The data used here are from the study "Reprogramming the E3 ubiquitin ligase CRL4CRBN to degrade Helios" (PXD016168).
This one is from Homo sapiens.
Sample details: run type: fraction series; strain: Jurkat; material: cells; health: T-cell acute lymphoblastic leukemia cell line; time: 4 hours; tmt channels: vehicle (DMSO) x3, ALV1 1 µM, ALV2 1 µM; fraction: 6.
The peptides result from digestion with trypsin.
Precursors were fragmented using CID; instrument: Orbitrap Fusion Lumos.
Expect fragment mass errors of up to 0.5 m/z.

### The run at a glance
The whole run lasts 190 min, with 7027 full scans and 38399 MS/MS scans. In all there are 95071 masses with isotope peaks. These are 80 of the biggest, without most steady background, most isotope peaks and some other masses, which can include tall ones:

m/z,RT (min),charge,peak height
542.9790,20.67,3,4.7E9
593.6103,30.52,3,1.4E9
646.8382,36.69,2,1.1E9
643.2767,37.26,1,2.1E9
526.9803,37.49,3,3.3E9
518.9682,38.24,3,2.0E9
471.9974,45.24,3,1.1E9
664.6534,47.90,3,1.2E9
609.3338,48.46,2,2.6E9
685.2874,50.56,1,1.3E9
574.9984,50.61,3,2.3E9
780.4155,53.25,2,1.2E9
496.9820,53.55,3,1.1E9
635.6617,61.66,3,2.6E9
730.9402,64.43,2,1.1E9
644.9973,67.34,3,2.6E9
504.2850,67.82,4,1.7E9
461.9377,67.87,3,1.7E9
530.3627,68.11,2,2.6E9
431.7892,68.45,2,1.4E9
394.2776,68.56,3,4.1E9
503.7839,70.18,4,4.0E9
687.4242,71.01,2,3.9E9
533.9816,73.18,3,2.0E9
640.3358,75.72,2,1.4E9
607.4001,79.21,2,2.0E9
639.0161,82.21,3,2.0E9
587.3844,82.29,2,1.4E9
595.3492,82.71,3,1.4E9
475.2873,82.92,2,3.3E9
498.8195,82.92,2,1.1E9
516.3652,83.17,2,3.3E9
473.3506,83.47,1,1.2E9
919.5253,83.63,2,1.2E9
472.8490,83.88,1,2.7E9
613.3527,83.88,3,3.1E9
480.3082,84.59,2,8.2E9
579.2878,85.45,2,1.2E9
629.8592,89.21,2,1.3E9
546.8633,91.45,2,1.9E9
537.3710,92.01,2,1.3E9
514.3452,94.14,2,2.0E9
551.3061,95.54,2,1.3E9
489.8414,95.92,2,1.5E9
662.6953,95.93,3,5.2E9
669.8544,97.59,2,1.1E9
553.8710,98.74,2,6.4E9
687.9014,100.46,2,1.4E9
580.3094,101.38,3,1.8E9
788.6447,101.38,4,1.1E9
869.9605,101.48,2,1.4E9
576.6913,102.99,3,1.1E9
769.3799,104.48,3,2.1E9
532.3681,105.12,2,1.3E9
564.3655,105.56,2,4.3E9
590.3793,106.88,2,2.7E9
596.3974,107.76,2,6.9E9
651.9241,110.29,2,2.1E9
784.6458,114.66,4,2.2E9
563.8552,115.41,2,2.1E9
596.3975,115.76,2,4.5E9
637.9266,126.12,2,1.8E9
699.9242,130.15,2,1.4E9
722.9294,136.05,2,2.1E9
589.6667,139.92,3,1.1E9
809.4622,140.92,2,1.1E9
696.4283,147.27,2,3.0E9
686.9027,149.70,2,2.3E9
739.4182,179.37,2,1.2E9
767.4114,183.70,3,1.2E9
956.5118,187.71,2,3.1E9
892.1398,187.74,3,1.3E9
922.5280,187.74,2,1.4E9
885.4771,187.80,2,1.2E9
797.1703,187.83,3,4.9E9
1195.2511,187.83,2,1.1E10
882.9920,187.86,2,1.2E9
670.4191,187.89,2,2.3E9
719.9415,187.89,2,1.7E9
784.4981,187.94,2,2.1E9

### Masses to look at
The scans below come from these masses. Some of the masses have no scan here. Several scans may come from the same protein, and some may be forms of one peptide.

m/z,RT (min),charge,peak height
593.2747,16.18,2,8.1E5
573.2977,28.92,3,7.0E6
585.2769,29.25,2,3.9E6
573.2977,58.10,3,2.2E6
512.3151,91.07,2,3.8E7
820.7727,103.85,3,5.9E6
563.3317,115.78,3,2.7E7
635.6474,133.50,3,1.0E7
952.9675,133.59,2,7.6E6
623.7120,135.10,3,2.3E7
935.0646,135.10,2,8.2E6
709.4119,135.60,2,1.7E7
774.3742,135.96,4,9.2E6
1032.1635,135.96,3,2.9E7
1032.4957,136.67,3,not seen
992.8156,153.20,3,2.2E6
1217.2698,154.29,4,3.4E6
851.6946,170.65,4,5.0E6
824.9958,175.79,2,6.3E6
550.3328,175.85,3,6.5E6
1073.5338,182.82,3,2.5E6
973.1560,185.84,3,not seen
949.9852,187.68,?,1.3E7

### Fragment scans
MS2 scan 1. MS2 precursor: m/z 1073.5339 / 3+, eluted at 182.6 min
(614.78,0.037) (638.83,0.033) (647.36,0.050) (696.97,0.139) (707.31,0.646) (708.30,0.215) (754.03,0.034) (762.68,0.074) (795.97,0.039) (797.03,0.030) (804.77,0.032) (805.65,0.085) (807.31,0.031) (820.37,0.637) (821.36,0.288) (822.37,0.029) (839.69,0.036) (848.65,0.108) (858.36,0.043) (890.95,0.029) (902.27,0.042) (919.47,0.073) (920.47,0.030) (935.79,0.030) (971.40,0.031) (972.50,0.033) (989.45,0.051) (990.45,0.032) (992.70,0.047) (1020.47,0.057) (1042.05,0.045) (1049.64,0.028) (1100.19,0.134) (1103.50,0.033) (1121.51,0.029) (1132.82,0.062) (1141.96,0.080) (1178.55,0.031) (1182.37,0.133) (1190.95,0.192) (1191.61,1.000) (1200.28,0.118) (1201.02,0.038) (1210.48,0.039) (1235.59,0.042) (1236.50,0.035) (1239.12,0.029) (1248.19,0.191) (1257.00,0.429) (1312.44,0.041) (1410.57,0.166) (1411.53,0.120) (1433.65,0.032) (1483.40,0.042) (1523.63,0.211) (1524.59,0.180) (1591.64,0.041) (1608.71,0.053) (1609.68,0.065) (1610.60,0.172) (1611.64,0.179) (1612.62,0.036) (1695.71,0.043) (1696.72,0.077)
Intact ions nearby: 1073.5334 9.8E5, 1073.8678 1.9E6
Proposed sequence: [TMT6plex]-SDNFNTGNMTVLSPYLNTTVLPSSSSSR
P(correct): 90%
Not ruled out: none in contention
Source protein: Adenomatous polyposis coli protein (APC, P25054)
Matched peaks:
  707.31 y7
  708.30 y7 isotope
  804.77 y15++
  807.31 b5
  820.37 y8
  821.36 y8 isotope
  848.65 y16++
  919.47 y9
  920.47 y9 isotope
  1020.47 y10
  1049.64 b17++
  1100.19 b18++
  1103.50 y11-H2O
  1121.51 y11
  1190.95 b20-H2O++
  1200.28 b20++
  1210.48 b9
  1235.59 y12
  1236.50 y12 isotope
  1257.00 b21++
  1410.57 b11
  1411.53 b11 isotope
  1523.63 b12
  1524.59 b12 isotope
  1608.71 y15
  1609.68 y15 isotope
  1610.60 b13
  1611.64 b13 isotope
  1695.71 y16

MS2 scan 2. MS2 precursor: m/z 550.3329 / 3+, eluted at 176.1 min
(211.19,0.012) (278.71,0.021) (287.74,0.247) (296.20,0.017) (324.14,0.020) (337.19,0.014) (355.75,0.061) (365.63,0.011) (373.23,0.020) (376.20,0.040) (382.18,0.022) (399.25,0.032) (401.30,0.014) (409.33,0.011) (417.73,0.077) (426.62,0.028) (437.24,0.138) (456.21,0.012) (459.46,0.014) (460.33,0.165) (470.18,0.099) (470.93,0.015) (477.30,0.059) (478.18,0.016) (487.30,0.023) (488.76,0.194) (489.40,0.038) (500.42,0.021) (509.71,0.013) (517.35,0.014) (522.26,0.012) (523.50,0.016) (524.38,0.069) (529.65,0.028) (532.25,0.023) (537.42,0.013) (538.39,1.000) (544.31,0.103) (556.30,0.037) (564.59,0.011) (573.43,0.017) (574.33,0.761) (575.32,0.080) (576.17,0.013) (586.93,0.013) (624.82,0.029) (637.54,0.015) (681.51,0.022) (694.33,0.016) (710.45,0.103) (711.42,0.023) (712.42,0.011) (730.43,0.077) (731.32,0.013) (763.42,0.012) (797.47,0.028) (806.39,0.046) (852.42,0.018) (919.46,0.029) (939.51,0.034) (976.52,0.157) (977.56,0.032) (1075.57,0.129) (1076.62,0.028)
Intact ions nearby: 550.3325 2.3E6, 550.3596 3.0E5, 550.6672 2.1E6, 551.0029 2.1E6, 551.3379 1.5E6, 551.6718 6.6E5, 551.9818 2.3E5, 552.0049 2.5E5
Proposed sequence: [TMT6plex]-LYSTSASPLVLLR
P(correct): 90%
Not ruled out: none in contention
Source protein: Ubiquinone biosynthesis monooxygenase COQ6, mitochondrial (COQ6, Q9Y2Z9)
Matched peaks:
  355.75 y6++
  399.25 y7++
  417.73 b6-H2O++
  470.18 b7++
  500.42 y4
  544.31 precursor-H2O+++
  624.82 b10++
  681.51 b11++
  710.45 y6
  711.42 y6 isotope
  797.47 y7
  939.51 b7

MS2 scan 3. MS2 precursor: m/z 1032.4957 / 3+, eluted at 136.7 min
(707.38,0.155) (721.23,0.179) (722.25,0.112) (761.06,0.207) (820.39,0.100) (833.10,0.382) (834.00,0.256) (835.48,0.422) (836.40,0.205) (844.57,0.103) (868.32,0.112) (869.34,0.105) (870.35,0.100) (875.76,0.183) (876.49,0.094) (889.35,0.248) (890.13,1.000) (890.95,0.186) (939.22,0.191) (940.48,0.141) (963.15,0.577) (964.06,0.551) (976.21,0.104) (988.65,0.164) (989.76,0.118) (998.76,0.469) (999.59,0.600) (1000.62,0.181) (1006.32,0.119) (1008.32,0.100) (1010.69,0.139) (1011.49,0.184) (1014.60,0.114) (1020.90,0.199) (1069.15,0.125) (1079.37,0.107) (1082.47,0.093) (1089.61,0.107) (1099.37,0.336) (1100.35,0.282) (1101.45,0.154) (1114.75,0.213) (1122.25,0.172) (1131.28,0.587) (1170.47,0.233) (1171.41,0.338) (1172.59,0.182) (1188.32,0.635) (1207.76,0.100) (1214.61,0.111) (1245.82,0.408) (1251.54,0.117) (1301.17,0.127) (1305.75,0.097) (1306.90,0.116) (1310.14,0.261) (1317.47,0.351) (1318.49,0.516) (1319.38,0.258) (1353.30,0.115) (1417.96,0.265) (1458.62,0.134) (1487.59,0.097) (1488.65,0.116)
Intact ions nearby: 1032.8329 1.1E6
Proposed sequence: [TMT6plex]-VHAAVQPGSLDSESGIFAC[Carbamidomethyl]AFDQSESR at M+1
P(correct): 55%
Not ruled out: [TMT6plex]-VHAAVQ[Deamidated]PGSLDSESGIFAC[Carbamidomethyl]AFDQSESR (confidence 10%); [TMT6plex]-VHAAVQPGSLDSESGIFAC[Carbamidomethyl]AFDQ[Deamidated]SESR (confidence 5%)
Source protein: Pleiotropic regulator 1 (PLRG1, O43660), if the peptide is right
Matched peaks for the leading candidate:
  707.38 b5
  721.23 y6
  761.06 b13++
  833.10 b15++
  835.48 b6
  836.40 b6 isotope
  868.32 y7
  889.35 b16++
  939.22 y8
  963.15 b17++
  998.76 b18++
  1099.37 y9
  1100.35 y9 isotope
  1170.47 y10
  1317.47 y11
  1487.59 y13

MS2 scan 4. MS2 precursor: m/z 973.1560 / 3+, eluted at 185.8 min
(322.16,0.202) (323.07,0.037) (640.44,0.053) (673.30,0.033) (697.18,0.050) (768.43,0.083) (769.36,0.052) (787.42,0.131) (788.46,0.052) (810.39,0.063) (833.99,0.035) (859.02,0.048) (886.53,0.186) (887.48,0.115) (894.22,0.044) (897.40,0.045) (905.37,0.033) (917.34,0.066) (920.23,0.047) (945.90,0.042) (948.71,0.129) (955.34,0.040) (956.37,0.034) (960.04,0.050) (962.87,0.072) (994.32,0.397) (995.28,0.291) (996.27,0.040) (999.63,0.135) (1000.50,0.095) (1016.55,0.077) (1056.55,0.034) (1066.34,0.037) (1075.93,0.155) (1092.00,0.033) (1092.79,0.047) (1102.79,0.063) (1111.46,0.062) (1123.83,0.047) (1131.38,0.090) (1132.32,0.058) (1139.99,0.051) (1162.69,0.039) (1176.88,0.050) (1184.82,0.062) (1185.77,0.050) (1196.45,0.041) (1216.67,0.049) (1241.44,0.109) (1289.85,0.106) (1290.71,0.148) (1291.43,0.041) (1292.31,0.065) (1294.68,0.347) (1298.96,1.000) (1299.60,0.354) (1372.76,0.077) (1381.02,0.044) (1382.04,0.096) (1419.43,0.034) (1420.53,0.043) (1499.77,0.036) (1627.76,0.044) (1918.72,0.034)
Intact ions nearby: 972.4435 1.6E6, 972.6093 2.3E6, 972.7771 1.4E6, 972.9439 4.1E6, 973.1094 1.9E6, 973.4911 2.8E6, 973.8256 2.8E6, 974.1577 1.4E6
Proposed sequence: [TMT6plex]-TPVLFVIGQNSLQC[Carbamidomethyl]HPEAMEDFR
P(correct): 99%
Not ruled out: none in contention
Source protein: KAT8 regulatory NSL complex subunit 3 (KANSL3, Q9P2N6)
Matched peaks:
  322.16 y2
  640.44 b4
  697.18 y5
  768.43 y6
  787.42 b5
  788.46 b5 isotope
  810.39 y13++
  886.53 b6
  887.48 b6 isotope
  894.22 b14++
  897.40 y7
  960.04 y16++
  994.32 y8
  995.28 y8 isotope
  999.63 b7
  1000.50 b7 isotope
  1016.55 y17++
  1056.55 b8
  1075.93 b17++
  1131.38 y9
  1132.32 y9 isotope
  1176.88 b19++
  1184.82 b9
  1185.77 b9 isotope
  1241.44 b20++
  1289.85 b21-H2O++
  1291.43 y10
  1298.96 b21++
  1419.43 y11
  1918.72 y16

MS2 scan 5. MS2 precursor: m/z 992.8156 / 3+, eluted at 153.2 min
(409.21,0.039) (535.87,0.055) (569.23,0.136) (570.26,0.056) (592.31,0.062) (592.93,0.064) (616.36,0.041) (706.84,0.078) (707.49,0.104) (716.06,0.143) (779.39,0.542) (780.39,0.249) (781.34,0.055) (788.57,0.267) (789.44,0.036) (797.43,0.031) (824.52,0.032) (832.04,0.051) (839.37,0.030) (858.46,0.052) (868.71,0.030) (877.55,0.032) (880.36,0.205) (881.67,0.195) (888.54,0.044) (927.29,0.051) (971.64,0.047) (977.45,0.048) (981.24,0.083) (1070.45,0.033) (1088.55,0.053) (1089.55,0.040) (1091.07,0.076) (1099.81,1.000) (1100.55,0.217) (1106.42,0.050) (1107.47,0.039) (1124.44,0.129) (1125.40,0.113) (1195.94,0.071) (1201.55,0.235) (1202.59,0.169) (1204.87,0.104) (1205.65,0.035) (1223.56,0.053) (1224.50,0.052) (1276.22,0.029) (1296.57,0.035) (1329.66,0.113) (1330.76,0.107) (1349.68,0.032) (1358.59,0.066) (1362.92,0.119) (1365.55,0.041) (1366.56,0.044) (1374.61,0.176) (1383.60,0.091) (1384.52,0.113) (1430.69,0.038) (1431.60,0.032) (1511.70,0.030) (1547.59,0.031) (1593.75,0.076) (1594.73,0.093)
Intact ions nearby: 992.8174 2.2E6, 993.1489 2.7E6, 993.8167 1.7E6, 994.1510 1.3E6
Proposed sequence: [TMT6plex]-VSSINQETIQTYC[Carbamidomethyl]VEDTPIC[Carbamidomethyl]FSR
P(correct): 99%
Not ruled out: none in contention
Source protein: Adenomatous polyposis coli protein (APC, P25054)
Matched peaks:
  409.21 y3
  569.23 y4
  570.26 y4 isotope
  616.36 b4
  706.84 b11-H2O++
  716.06 b11++
  779.39 y6
  780.39 y6 isotope
  788.57 b12-H2O++
  797.43 b12++
  824.52 y13++
  858.46 b6
  877.55 b13++
  880.36 y7
  888.54 y14++
  977.45 y8-H2O
  1070.45 b8-H2O
  1088.55 b8
  1089.55 b8 isotope
  1099.81 b17++
  1106.42 y9-H2O
  1124.44 y9
  1125.40 y9 isotope
  1201.55 b9
  1202.59 b9 isotope
  1204.87 b19++
  1223.56 y10
  1224.50 y10 isotope
  1329.66 b10
  1330.76 b10 isotope
  1365.55 y11-H2O
  1366.56 y11-NH3
  1383.60 y11
  1430.69 b11
  1431.60 b11 isotope
  1593.75 b12
  1594.73 b12 isotope

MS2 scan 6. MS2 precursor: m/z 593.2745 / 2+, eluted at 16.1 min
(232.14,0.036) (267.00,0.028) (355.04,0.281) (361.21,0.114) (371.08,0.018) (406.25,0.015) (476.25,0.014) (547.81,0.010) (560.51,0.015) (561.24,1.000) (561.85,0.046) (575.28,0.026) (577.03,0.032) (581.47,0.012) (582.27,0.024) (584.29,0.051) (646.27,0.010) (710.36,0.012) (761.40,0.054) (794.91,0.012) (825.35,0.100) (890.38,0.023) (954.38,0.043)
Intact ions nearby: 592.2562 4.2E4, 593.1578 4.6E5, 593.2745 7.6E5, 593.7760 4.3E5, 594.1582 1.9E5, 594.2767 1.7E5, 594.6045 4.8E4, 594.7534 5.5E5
Proposed sequence: [TMT6plex]-GFM[Oxidation]EDEGR
P(correct): 99%
Not ruled out: none in contention
Source protein: General transcription factor 3C polypeptide 1 (GTF3C1, Q12789)
Matched peaks:
  232.14 y2
  361.21 y3
  406.25 a2
  584.29 precursor-H2O++
  710.36 b4
  825.35 b5
  954.38 b6

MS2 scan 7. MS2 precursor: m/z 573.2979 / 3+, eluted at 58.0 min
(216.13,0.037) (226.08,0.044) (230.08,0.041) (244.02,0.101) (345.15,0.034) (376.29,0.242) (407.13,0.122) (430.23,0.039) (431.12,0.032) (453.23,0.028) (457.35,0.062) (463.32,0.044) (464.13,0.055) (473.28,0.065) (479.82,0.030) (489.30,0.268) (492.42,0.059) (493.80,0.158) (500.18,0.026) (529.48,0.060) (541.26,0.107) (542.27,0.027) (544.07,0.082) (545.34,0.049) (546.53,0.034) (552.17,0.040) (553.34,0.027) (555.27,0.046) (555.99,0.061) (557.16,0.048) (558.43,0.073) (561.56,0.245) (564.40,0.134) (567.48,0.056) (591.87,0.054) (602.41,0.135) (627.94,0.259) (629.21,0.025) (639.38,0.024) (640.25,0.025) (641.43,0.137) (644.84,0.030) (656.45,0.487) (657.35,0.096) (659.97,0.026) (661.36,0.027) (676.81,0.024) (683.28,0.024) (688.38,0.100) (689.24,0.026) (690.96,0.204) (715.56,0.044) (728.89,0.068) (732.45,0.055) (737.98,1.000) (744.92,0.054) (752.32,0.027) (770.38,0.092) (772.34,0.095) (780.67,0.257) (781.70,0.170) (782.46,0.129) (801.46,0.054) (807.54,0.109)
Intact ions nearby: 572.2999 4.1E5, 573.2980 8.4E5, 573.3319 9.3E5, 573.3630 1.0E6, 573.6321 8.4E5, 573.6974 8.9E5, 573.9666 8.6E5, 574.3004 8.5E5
Proposed sequence: NEYGPVLHM[Oxidation]PTSK[TMT6plex]
P(correct): 99%
Not ruled out: none in contention
Source protein: Pleiotropic regulator 1 (PLRG1, O43660)
Matched peaks:
  216.13 a2
  226.08 b2-H2O
  244.02 b2
  376.29 y1
  407.13 b3
  463.32 y2
  464.13 b4
  473.28 y6++
  564.40 y3
  627.94 y9++
  656.45 y10++
  661.36 y4
  737.98 y11++

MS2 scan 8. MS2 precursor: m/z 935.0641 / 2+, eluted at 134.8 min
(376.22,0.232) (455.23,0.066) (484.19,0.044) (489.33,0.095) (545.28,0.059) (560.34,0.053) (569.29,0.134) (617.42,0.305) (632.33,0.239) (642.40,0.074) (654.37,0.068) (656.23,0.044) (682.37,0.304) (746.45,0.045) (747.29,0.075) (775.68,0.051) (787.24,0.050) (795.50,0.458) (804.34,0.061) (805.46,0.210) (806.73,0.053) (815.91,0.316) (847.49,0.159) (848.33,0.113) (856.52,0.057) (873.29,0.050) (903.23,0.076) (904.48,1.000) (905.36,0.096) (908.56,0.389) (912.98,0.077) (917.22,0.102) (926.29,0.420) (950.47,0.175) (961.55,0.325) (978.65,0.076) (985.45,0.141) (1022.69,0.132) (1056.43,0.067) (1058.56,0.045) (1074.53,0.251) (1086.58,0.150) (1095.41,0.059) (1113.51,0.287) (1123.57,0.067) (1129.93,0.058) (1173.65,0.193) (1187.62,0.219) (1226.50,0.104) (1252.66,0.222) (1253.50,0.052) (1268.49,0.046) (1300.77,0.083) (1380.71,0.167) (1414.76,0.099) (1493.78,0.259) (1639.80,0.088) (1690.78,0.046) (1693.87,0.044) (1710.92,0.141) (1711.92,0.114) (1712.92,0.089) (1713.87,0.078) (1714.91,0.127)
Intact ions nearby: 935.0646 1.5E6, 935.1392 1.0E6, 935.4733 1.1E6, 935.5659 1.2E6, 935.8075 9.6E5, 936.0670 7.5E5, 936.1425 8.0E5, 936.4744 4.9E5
Proposed sequence: [TMT6plex]-PQNLLINTEGAIK[TMT6plex]
P(correct): 99%
Not ruled out: none in contention
Source protein: Cyclin-dependent kinase 2 (CDK2, P24941)
Matched peaks:
  376.22 y1
  455.23 b2
  489.33 y2
  560.34 y3
  569.29 b3
  617.42 y4
  654.37 a4
  682.37 b4
  746.45 y5
  795.50 b5
  847.49 y6
  908.56 b6
  926.29 precursor-H2O++
  961.55 y7
  1022.69 b7
  1074.53 y8
  1123.57 b8
  1187.62 y9
  1252.66 b9
  1253.50 b9 isotope
  1300.77 y10
  1380.71 b11
  1414.76 y11
  1493.78 b12

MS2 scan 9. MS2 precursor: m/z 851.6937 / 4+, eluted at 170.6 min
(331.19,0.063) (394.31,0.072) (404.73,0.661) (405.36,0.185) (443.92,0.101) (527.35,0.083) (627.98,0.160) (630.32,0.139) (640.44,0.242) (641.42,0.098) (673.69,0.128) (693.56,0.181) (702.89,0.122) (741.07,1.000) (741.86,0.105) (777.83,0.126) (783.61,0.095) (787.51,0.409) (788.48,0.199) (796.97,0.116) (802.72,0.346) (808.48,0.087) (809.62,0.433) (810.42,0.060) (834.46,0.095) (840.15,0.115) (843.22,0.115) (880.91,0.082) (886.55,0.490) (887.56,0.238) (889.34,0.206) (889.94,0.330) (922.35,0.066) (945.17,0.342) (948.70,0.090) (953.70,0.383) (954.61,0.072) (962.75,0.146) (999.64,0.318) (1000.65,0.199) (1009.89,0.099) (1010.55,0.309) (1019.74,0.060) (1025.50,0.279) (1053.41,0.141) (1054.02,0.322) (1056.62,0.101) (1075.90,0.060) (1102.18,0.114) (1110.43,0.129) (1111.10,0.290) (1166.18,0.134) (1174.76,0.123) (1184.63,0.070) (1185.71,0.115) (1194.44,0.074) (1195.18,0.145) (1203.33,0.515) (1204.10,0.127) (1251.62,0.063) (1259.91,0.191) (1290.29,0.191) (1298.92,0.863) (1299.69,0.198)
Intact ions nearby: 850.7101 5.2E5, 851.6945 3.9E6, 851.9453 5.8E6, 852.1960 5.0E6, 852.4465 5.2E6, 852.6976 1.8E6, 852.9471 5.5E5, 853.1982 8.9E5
Against scan 4, the neutral mass is about 486.30 Da heavier. Shared peaks include scan 4's b4, b5, b6, b7, b8, b9 and b17++. Moved by the same mass, divided by the ion's charge: that scan's y2 to 808.48 (y4 here), y13++ to 1053.41 (y15++ here), y16++ to 1203.33 (y18++ here), y17++ to 1259.91 (y19++ here).
Proposed sequence: [TMT6plex]-TPVLFVIGQNSLQC[Carbamidomethyl]HPEAMEDFREK[TMT6plex]
P(correct): 99%
Not ruled out: none in contention
Source protein: KAT8 regulatory NSL complex subunit 3 (KANSL3, Q9P2N6)
Matched peaks:
  331.19 b1
  394.31 b5++
  404.73 y4++
  443.92 b6++
  527.35 b3
  627.98 y8++
  640.44 b4
  641.42 b4 isotope
  673.69 y14+++
  693.56 b11++
  702.89 y15+++
  783.61 y17+++
  787.51 b5
  788.48 b5 isotope
  802.72 y18+++
  808.48 y4
  809.62 y11++
  840.15 y19+++
  886.55 b6
  887.56 b6 isotope
  889.34 y12++
  922.35 y21+++
  953.70 y13++
  962.75 b15++
  999.64 b7
  1000.65 b7 isotope
  1025.50 y24+++
  1053.41 y15++
  1056.62 b8
  1075.90 b17++
  1102.18 b18-H2O++ or y16-NH3++
  1174.76 y17++
  1184.63 b9
  1203.33 y18++
  1259.91 y19++
  1298.92 b21++ or b10

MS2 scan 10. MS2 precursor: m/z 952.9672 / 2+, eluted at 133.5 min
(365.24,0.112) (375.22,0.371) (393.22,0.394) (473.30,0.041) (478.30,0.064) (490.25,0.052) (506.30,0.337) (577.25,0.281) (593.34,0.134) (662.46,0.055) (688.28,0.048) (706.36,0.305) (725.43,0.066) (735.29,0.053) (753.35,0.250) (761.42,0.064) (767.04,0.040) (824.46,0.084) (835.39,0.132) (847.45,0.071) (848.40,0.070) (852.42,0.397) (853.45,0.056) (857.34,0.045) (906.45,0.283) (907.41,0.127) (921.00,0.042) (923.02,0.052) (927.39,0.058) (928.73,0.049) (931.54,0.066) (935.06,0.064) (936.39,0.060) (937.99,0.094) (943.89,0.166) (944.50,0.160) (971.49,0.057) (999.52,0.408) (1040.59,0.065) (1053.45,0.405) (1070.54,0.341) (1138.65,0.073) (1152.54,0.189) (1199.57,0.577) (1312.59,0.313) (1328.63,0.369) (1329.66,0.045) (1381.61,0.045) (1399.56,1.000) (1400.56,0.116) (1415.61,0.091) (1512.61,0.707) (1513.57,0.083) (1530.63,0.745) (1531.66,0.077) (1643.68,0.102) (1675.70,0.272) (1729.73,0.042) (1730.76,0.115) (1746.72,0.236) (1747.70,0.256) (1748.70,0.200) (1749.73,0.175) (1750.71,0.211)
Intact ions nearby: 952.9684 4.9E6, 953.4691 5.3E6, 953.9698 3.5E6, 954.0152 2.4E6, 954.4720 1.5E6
Proposed sequence: [TMT6plex]-YISC[Carbamidomethyl]VFAEESDLSR
P(correct): 99%
Not ruled out: none in contention
Source protein: General transcription factor 3C polypeptide 1 (GTF3C1, Q12789)
Matched peaks:
  365.24 a1
  375.22 y3
  393.22 b1
  473.30 y4-NH3
  478.30 a2
  490.25 y4
  506.30 b2
  577.25 y5
  593.34 b3
  688.28 y6-H2O
  706.36 y6
  725.43 a4
  735.29 b4-H2O
  753.35 b4
  824.46 a5
  835.39 y7
  852.42 b5
  853.45 b5 isotope
  906.45 y8
  907.41 y8 isotope
  943.89 precursor-H2O++
  971.49 a6
  999.52 b6
  1053.45 y9
  1070.54 b7
  1152.54 y10
  1199.57 b8
  1312.59 y11
  1328.63 b9
  1329.66 b9 isotope
  1381.61 y12-H2O
  1399.56 y12
  1400.56 y12 isotope
  1415.61 b10
  1512.61 y13
  1513.57 y13 isotope
  1530.63 b11
  1531.66 b11 isotope
  1643.68 b12
  1730.76 b13

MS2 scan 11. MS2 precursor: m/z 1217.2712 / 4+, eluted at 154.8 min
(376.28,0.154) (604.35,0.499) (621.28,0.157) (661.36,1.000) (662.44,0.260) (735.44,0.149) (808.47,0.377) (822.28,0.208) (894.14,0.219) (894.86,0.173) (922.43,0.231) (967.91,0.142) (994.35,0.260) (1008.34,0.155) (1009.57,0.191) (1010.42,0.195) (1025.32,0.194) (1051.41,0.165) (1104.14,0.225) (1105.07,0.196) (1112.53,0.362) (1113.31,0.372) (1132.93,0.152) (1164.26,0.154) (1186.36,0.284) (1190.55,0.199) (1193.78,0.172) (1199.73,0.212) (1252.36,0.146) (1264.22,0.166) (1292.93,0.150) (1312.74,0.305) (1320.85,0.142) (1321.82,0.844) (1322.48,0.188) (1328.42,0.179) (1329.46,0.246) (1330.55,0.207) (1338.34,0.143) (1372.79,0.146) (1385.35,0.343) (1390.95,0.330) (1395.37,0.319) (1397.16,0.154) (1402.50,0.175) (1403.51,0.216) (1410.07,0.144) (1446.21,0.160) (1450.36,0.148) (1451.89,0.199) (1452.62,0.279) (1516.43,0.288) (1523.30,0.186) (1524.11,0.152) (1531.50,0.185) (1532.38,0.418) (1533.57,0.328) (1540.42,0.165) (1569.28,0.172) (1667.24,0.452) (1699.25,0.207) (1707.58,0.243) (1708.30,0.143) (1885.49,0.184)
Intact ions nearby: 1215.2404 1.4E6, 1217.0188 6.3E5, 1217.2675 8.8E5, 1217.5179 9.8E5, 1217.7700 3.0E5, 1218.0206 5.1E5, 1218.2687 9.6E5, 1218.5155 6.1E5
Proposed sequence: no confident match

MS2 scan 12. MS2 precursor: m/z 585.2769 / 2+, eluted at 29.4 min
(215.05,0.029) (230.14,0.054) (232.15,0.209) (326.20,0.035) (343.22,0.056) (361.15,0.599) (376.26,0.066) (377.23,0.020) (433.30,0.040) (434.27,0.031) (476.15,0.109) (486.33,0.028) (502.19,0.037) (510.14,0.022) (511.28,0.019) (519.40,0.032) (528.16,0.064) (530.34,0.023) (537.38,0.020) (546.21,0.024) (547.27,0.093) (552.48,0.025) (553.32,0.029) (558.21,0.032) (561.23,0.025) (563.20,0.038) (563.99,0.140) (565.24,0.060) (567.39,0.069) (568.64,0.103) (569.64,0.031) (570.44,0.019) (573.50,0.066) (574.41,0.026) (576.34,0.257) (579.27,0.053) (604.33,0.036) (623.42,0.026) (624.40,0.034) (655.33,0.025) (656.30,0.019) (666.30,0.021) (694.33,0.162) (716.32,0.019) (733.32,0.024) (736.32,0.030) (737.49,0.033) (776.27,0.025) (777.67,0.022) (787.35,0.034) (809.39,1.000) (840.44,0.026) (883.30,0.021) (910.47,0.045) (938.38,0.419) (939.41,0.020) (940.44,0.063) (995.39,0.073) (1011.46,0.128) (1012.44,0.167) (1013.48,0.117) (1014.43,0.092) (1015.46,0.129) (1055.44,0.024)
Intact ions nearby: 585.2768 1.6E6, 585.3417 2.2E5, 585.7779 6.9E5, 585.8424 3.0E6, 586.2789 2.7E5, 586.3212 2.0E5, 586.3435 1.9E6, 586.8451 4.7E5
Relative to scan 6, the neutral mass is about 16.00 Da lighter. The peaks in common include scan 6's y2 and y3. Moved by the same mass: scan 6's b4 to 694.33, b5 to 809.39, b6 to 938.38.
Proposed sequence: [TMT6plex]-GFMEDEGR
P(correct): 99%
Not ruled out: none in contention
Source protein: General transcription factor 3C polypeptide 1 (GTF3C1, Q12789)
Matched peaks:
  215.05 y2-NH3
  232.15 y2
  343.22 y3-H2O
  361.15 y3
  434.27 b2
  476.15 y4
  537.38 a3
  547.27 b3-H2O
  565.24 b3
  576.34 precursor-H2O++
  666.30 a4
  694.33 b4
  736.32 y6
  809.39 b5
  883.30 y7
  938.38 b6
  939.41 b6 isotope
  995.39 b7

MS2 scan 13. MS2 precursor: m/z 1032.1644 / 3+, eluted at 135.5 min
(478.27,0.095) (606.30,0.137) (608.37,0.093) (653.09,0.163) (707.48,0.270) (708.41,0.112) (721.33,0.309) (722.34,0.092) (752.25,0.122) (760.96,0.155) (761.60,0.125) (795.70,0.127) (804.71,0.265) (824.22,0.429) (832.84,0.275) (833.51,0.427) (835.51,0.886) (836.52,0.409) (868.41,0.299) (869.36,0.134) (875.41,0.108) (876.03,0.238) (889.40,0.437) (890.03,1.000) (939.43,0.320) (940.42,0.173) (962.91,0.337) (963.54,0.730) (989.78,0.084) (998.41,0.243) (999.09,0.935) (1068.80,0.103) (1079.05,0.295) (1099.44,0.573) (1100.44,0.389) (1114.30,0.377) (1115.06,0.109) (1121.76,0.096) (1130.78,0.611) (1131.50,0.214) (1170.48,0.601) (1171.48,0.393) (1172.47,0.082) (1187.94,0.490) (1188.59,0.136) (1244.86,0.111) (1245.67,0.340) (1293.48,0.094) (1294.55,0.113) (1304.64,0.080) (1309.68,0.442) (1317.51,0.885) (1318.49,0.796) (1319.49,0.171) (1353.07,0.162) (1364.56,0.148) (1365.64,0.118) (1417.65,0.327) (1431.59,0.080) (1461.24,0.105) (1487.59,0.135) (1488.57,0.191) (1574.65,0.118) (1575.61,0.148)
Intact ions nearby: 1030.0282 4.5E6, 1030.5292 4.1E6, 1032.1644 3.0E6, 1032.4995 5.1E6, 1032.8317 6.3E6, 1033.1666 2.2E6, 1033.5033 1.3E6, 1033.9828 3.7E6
Proposed sequence: [TMT6plex]-VHAAVQPGSLDSESGIFAC[Carbamidomethyl]AFDQSESR
P(correct): 99%
Not ruled out: none in contention
Source protein: Pleiotropic regulator 1 (PLRG1, O43660)
Matched peaks:
  478.27 y4
  606.30 y5
  608.37 b4
  653.09 b11++
  707.48 b5
  708.41 b5 isotope
  721.33 y6
  722.34 y6 isotope
  760.96 b13++
  804.71 b14++
  832.84 b15++
  835.51 b6
  836.52 b6 isotope
  868.41 y7
  869.36 y7 isotope
  889.40 b16++
  939.43 y8
  940.42 y8 isotope
  962.91 b17++
  998.41 b18++
  1099.44 y9
  1100.44 y9 isotope
  1114.30 b20++
  1130.78 y21++
  1170.48 y10
  1171.48 y10 isotope
  1187.94 b21++
  1304.64 b11
  1317.51 y11
  1318.49 y11 isotope
  1353.07 b24++
  1417.65 b25++
  1487.59 y13
  1574.65 y14

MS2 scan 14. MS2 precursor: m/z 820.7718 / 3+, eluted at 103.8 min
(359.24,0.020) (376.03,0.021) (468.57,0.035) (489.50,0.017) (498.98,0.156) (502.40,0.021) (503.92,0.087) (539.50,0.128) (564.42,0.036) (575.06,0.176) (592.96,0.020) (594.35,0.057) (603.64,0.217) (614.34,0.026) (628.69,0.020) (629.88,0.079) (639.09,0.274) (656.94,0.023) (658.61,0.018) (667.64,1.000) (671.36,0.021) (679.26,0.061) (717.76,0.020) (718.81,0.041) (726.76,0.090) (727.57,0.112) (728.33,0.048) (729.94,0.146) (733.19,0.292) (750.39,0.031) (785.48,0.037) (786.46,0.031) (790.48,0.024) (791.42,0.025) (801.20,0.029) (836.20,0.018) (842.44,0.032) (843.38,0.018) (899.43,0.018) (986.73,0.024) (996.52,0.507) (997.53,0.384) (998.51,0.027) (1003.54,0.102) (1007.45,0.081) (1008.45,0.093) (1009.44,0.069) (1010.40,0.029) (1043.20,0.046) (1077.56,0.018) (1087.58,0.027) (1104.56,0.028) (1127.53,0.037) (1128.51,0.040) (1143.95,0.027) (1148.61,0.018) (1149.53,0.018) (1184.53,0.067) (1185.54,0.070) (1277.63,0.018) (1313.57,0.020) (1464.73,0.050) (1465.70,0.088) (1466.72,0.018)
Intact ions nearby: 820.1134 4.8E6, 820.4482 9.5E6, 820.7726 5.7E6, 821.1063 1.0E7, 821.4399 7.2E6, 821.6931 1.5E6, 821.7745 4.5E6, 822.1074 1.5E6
Proposed sequence: [TMT6plex]-GLGPPVAGGAAAGAGMPGGGGGPSAALR
P(correct): 99%
Not ruled out: none in contention
Source protein: Zinc finger CCHC domain-containing protein 2 (ZCCHC2, Q9C0B9)
Matched peaks:
  359.24 y3
  498.98 y12++
  503.92 b10++
  539.50 b11++
  564.42 y13++
  575.06 b12++
  603.64 b13++
  614.34 y6
  629.88 b14-H2O++
  639.09 b14++
  656.94 y16++
  667.64 b15++
  671.36 y7
  727.57 y18++
  733.19 b16++
  750.39 b6
  785.48 y9
  842.44 y10
  843.38 y10 isotope
  899.43 y11
  996.52 y12
  997.53 y12 isotope
  1007.45 b24-H2O++ or b24-NH3++
  1077.56 b11
  1127.53 y13
  1148.61 b12
  1184.53 y14
  1464.73 b16

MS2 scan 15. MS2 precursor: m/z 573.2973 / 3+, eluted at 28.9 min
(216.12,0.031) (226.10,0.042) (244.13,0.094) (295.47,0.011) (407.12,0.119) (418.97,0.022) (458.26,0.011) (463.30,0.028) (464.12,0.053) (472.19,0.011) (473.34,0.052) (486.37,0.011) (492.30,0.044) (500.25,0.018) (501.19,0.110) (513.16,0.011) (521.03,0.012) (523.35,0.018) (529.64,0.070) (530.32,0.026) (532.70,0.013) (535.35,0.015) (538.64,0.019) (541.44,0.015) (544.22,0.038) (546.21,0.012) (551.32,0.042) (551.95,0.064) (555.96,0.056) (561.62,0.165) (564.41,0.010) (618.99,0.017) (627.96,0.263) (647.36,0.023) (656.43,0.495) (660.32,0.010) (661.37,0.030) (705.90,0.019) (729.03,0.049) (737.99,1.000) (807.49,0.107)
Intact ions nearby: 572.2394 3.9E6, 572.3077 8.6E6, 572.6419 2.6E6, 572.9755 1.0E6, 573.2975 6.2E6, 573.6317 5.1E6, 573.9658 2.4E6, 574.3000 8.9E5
The same precursor as scan 7, but 29 min earlier. Shared peaks include that scan's b3, b4, y2, y4, y6++, y9++, y10++ and y11++.
Proposed sequence: NEYGPVLHM[Oxidation]PTSK[TMT6plex]
P(correct): 99%
Not ruled out: none in contention
Source protein: Pleiotropic regulator 1 (PLRG1, O43660)
Matched peaks:
  216.12 a2
  226.10 b2-H2O
  244.13 b2
  407.12 b3
  463.30 y2
  464.12 b4
  473.34 y6++
  544.22 b5-NH3
  627.96 y9++
  647.36 y10-H2O++
  656.43 y10++
  660.32 b6
  661.37 y4
  729.03 y11-H2O++
  737.99 y11++

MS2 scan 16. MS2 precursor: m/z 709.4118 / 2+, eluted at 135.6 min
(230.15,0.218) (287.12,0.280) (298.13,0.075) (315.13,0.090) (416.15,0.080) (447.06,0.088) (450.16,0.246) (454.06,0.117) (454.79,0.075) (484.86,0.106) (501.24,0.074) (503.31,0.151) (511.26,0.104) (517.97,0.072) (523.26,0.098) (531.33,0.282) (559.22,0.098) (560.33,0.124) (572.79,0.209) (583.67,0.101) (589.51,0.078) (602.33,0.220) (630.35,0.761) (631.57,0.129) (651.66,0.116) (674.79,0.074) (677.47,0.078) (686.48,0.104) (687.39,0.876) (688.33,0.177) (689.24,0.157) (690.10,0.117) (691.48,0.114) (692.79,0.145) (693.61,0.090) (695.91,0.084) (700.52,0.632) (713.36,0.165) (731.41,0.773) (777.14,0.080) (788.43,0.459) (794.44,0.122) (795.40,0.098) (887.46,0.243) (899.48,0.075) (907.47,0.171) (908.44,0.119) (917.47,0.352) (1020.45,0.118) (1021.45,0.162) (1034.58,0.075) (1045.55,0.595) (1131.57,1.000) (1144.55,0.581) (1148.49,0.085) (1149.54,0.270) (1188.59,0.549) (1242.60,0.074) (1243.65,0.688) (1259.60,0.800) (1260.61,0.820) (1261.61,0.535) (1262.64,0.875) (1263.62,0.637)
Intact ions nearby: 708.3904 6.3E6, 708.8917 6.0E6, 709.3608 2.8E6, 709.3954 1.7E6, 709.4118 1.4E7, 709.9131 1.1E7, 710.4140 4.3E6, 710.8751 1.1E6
Proposed sequence: [TMT6plex]-GPFVTWQVVR
P(correct): 99%
Not ruled out: none in contention
Source protein: General transcription factor 3C polypeptide 1 (GTF3C1, Q12789)
Matched peaks:
  287.12 b1
  501.24 y4
  503.31 a3
  517.97 y8++
  531.33 b3
  602.33 a4
  630.35 b4
  687.39 y5
  688.33 y5 isotope
  700.52 precursor-H2O++
  713.36 b5-H2O
  731.41 b5
  788.43 y6
  887.46 y7
  899.48 b6-H2O
  917.47 b6
  1034.58 y8
  1045.55 b7
  1131.57 y9
  1144.55 b8
  1243.65 b9

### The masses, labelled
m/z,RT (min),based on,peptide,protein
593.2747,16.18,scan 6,[TMT6plex]-GFM[Oxidation]EDEGR,GTF3C1
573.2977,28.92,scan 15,NEYGPVLHM[Oxidation]PTSK[TMT6plex],PLRG1
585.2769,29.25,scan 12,[TMT6plex]-GFMEDEGR,GTF3C1
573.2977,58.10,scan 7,NEYGPVLHM[Oxidation]PTSK[TMT6plex],PLRG1
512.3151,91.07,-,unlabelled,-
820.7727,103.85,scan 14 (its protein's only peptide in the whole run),[TMT6plex]-GLGPPVAGGAAAGAGMPGGGGGPSAALR,ZCCHC2 (rests on one peptide)
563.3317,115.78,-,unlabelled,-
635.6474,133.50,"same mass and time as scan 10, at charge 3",[TMT6plex]-YISC[Carbamidomethyl]VFAEESDLSR,GTF3C1
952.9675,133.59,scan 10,[TMT6plex]-YISC[Carbamidomethyl]VFAEESDLSR,GTF3C1
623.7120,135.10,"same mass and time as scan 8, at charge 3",[TMT6plex]-PQNLLINTEGAIK[TMT6plex],CDK2
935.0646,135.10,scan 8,[TMT6plex]-PQNLLINTEGAIK[TMT6plex],CDK2
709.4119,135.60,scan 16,[TMT6plex]-GPFVTWQVVR,GTF3C1
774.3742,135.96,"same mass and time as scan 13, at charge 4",[TMT6plex]-VHAAVQPGSLDSESGIFAC[Carbamidomethyl]AFDQSESR,PLRG1
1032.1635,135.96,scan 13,[TMT6plex]-VHAAVQPGSLDSESGIFAC[Carbamidomethyl]AFDQSESR,PLRG1
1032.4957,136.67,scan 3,[TMT6plex]-VHAAVQPGSLDSESGIFAC[Carbamidomethyl]AFDQSESR at M+1 (uncertain),"PLRG1, if the peptide is right"
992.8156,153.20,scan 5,[TMT6plex]-VSSINQETIQTYC[Carbamidomethyl]VEDTPIC[Carbamidomethyl]FSR,APC
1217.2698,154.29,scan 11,unlabelled,-
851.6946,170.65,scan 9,[TMT6plex]-TPVLFVIGQNSLQC[Carbamidomethyl]HPEAMEDFREK[TMT6plex],KANSL3
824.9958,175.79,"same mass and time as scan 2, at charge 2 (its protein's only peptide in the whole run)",[TMT6plex]-LYSTSASPLVLLR,COQ6 (rests on one peptide)
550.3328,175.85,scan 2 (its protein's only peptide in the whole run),[TMT6plex]-LYSTSASPLVLLR,COQ6 (rests on one peptide)
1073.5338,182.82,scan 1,[TMT6plex]-SDNFNTGNMTVLSPYLNTTVLPSSSSSR,APC
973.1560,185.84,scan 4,[TMT6plex]-TPVLFVIGQNSLQC[Carbamidomethyl]HPEAMEDFR,KANSL3
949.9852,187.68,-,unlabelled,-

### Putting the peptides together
- Scans 1 and 5: 2 peptides of Adenomatous polyposis coli protein (APC, P25054). These scans cover residues 811-838 and 1251-1273 of its 2843 residues.
- Scans 4 and 9: 2 peptides of KAT8 regulatory NSL complex subunit 3 (KANSL3, Q9P2N6). These scans cover residues 398-422 of its 904 residues.
- Scans 6, 10, 12 and 16: 3 peptides of General transcription factor 3C polypeptide 1 (GTF3C1, Q12789). These scans cover residues 415-422, 428-441 and 1289-1298 of its 2109 residues.
- Scans 7, 13 and 15: 2 peptides of Pleiotropic regulator 1 (PLRG1, O43660). These scans cover residues 50-62 and 450-476 of its 514 residues. Scan 3 may belong here too.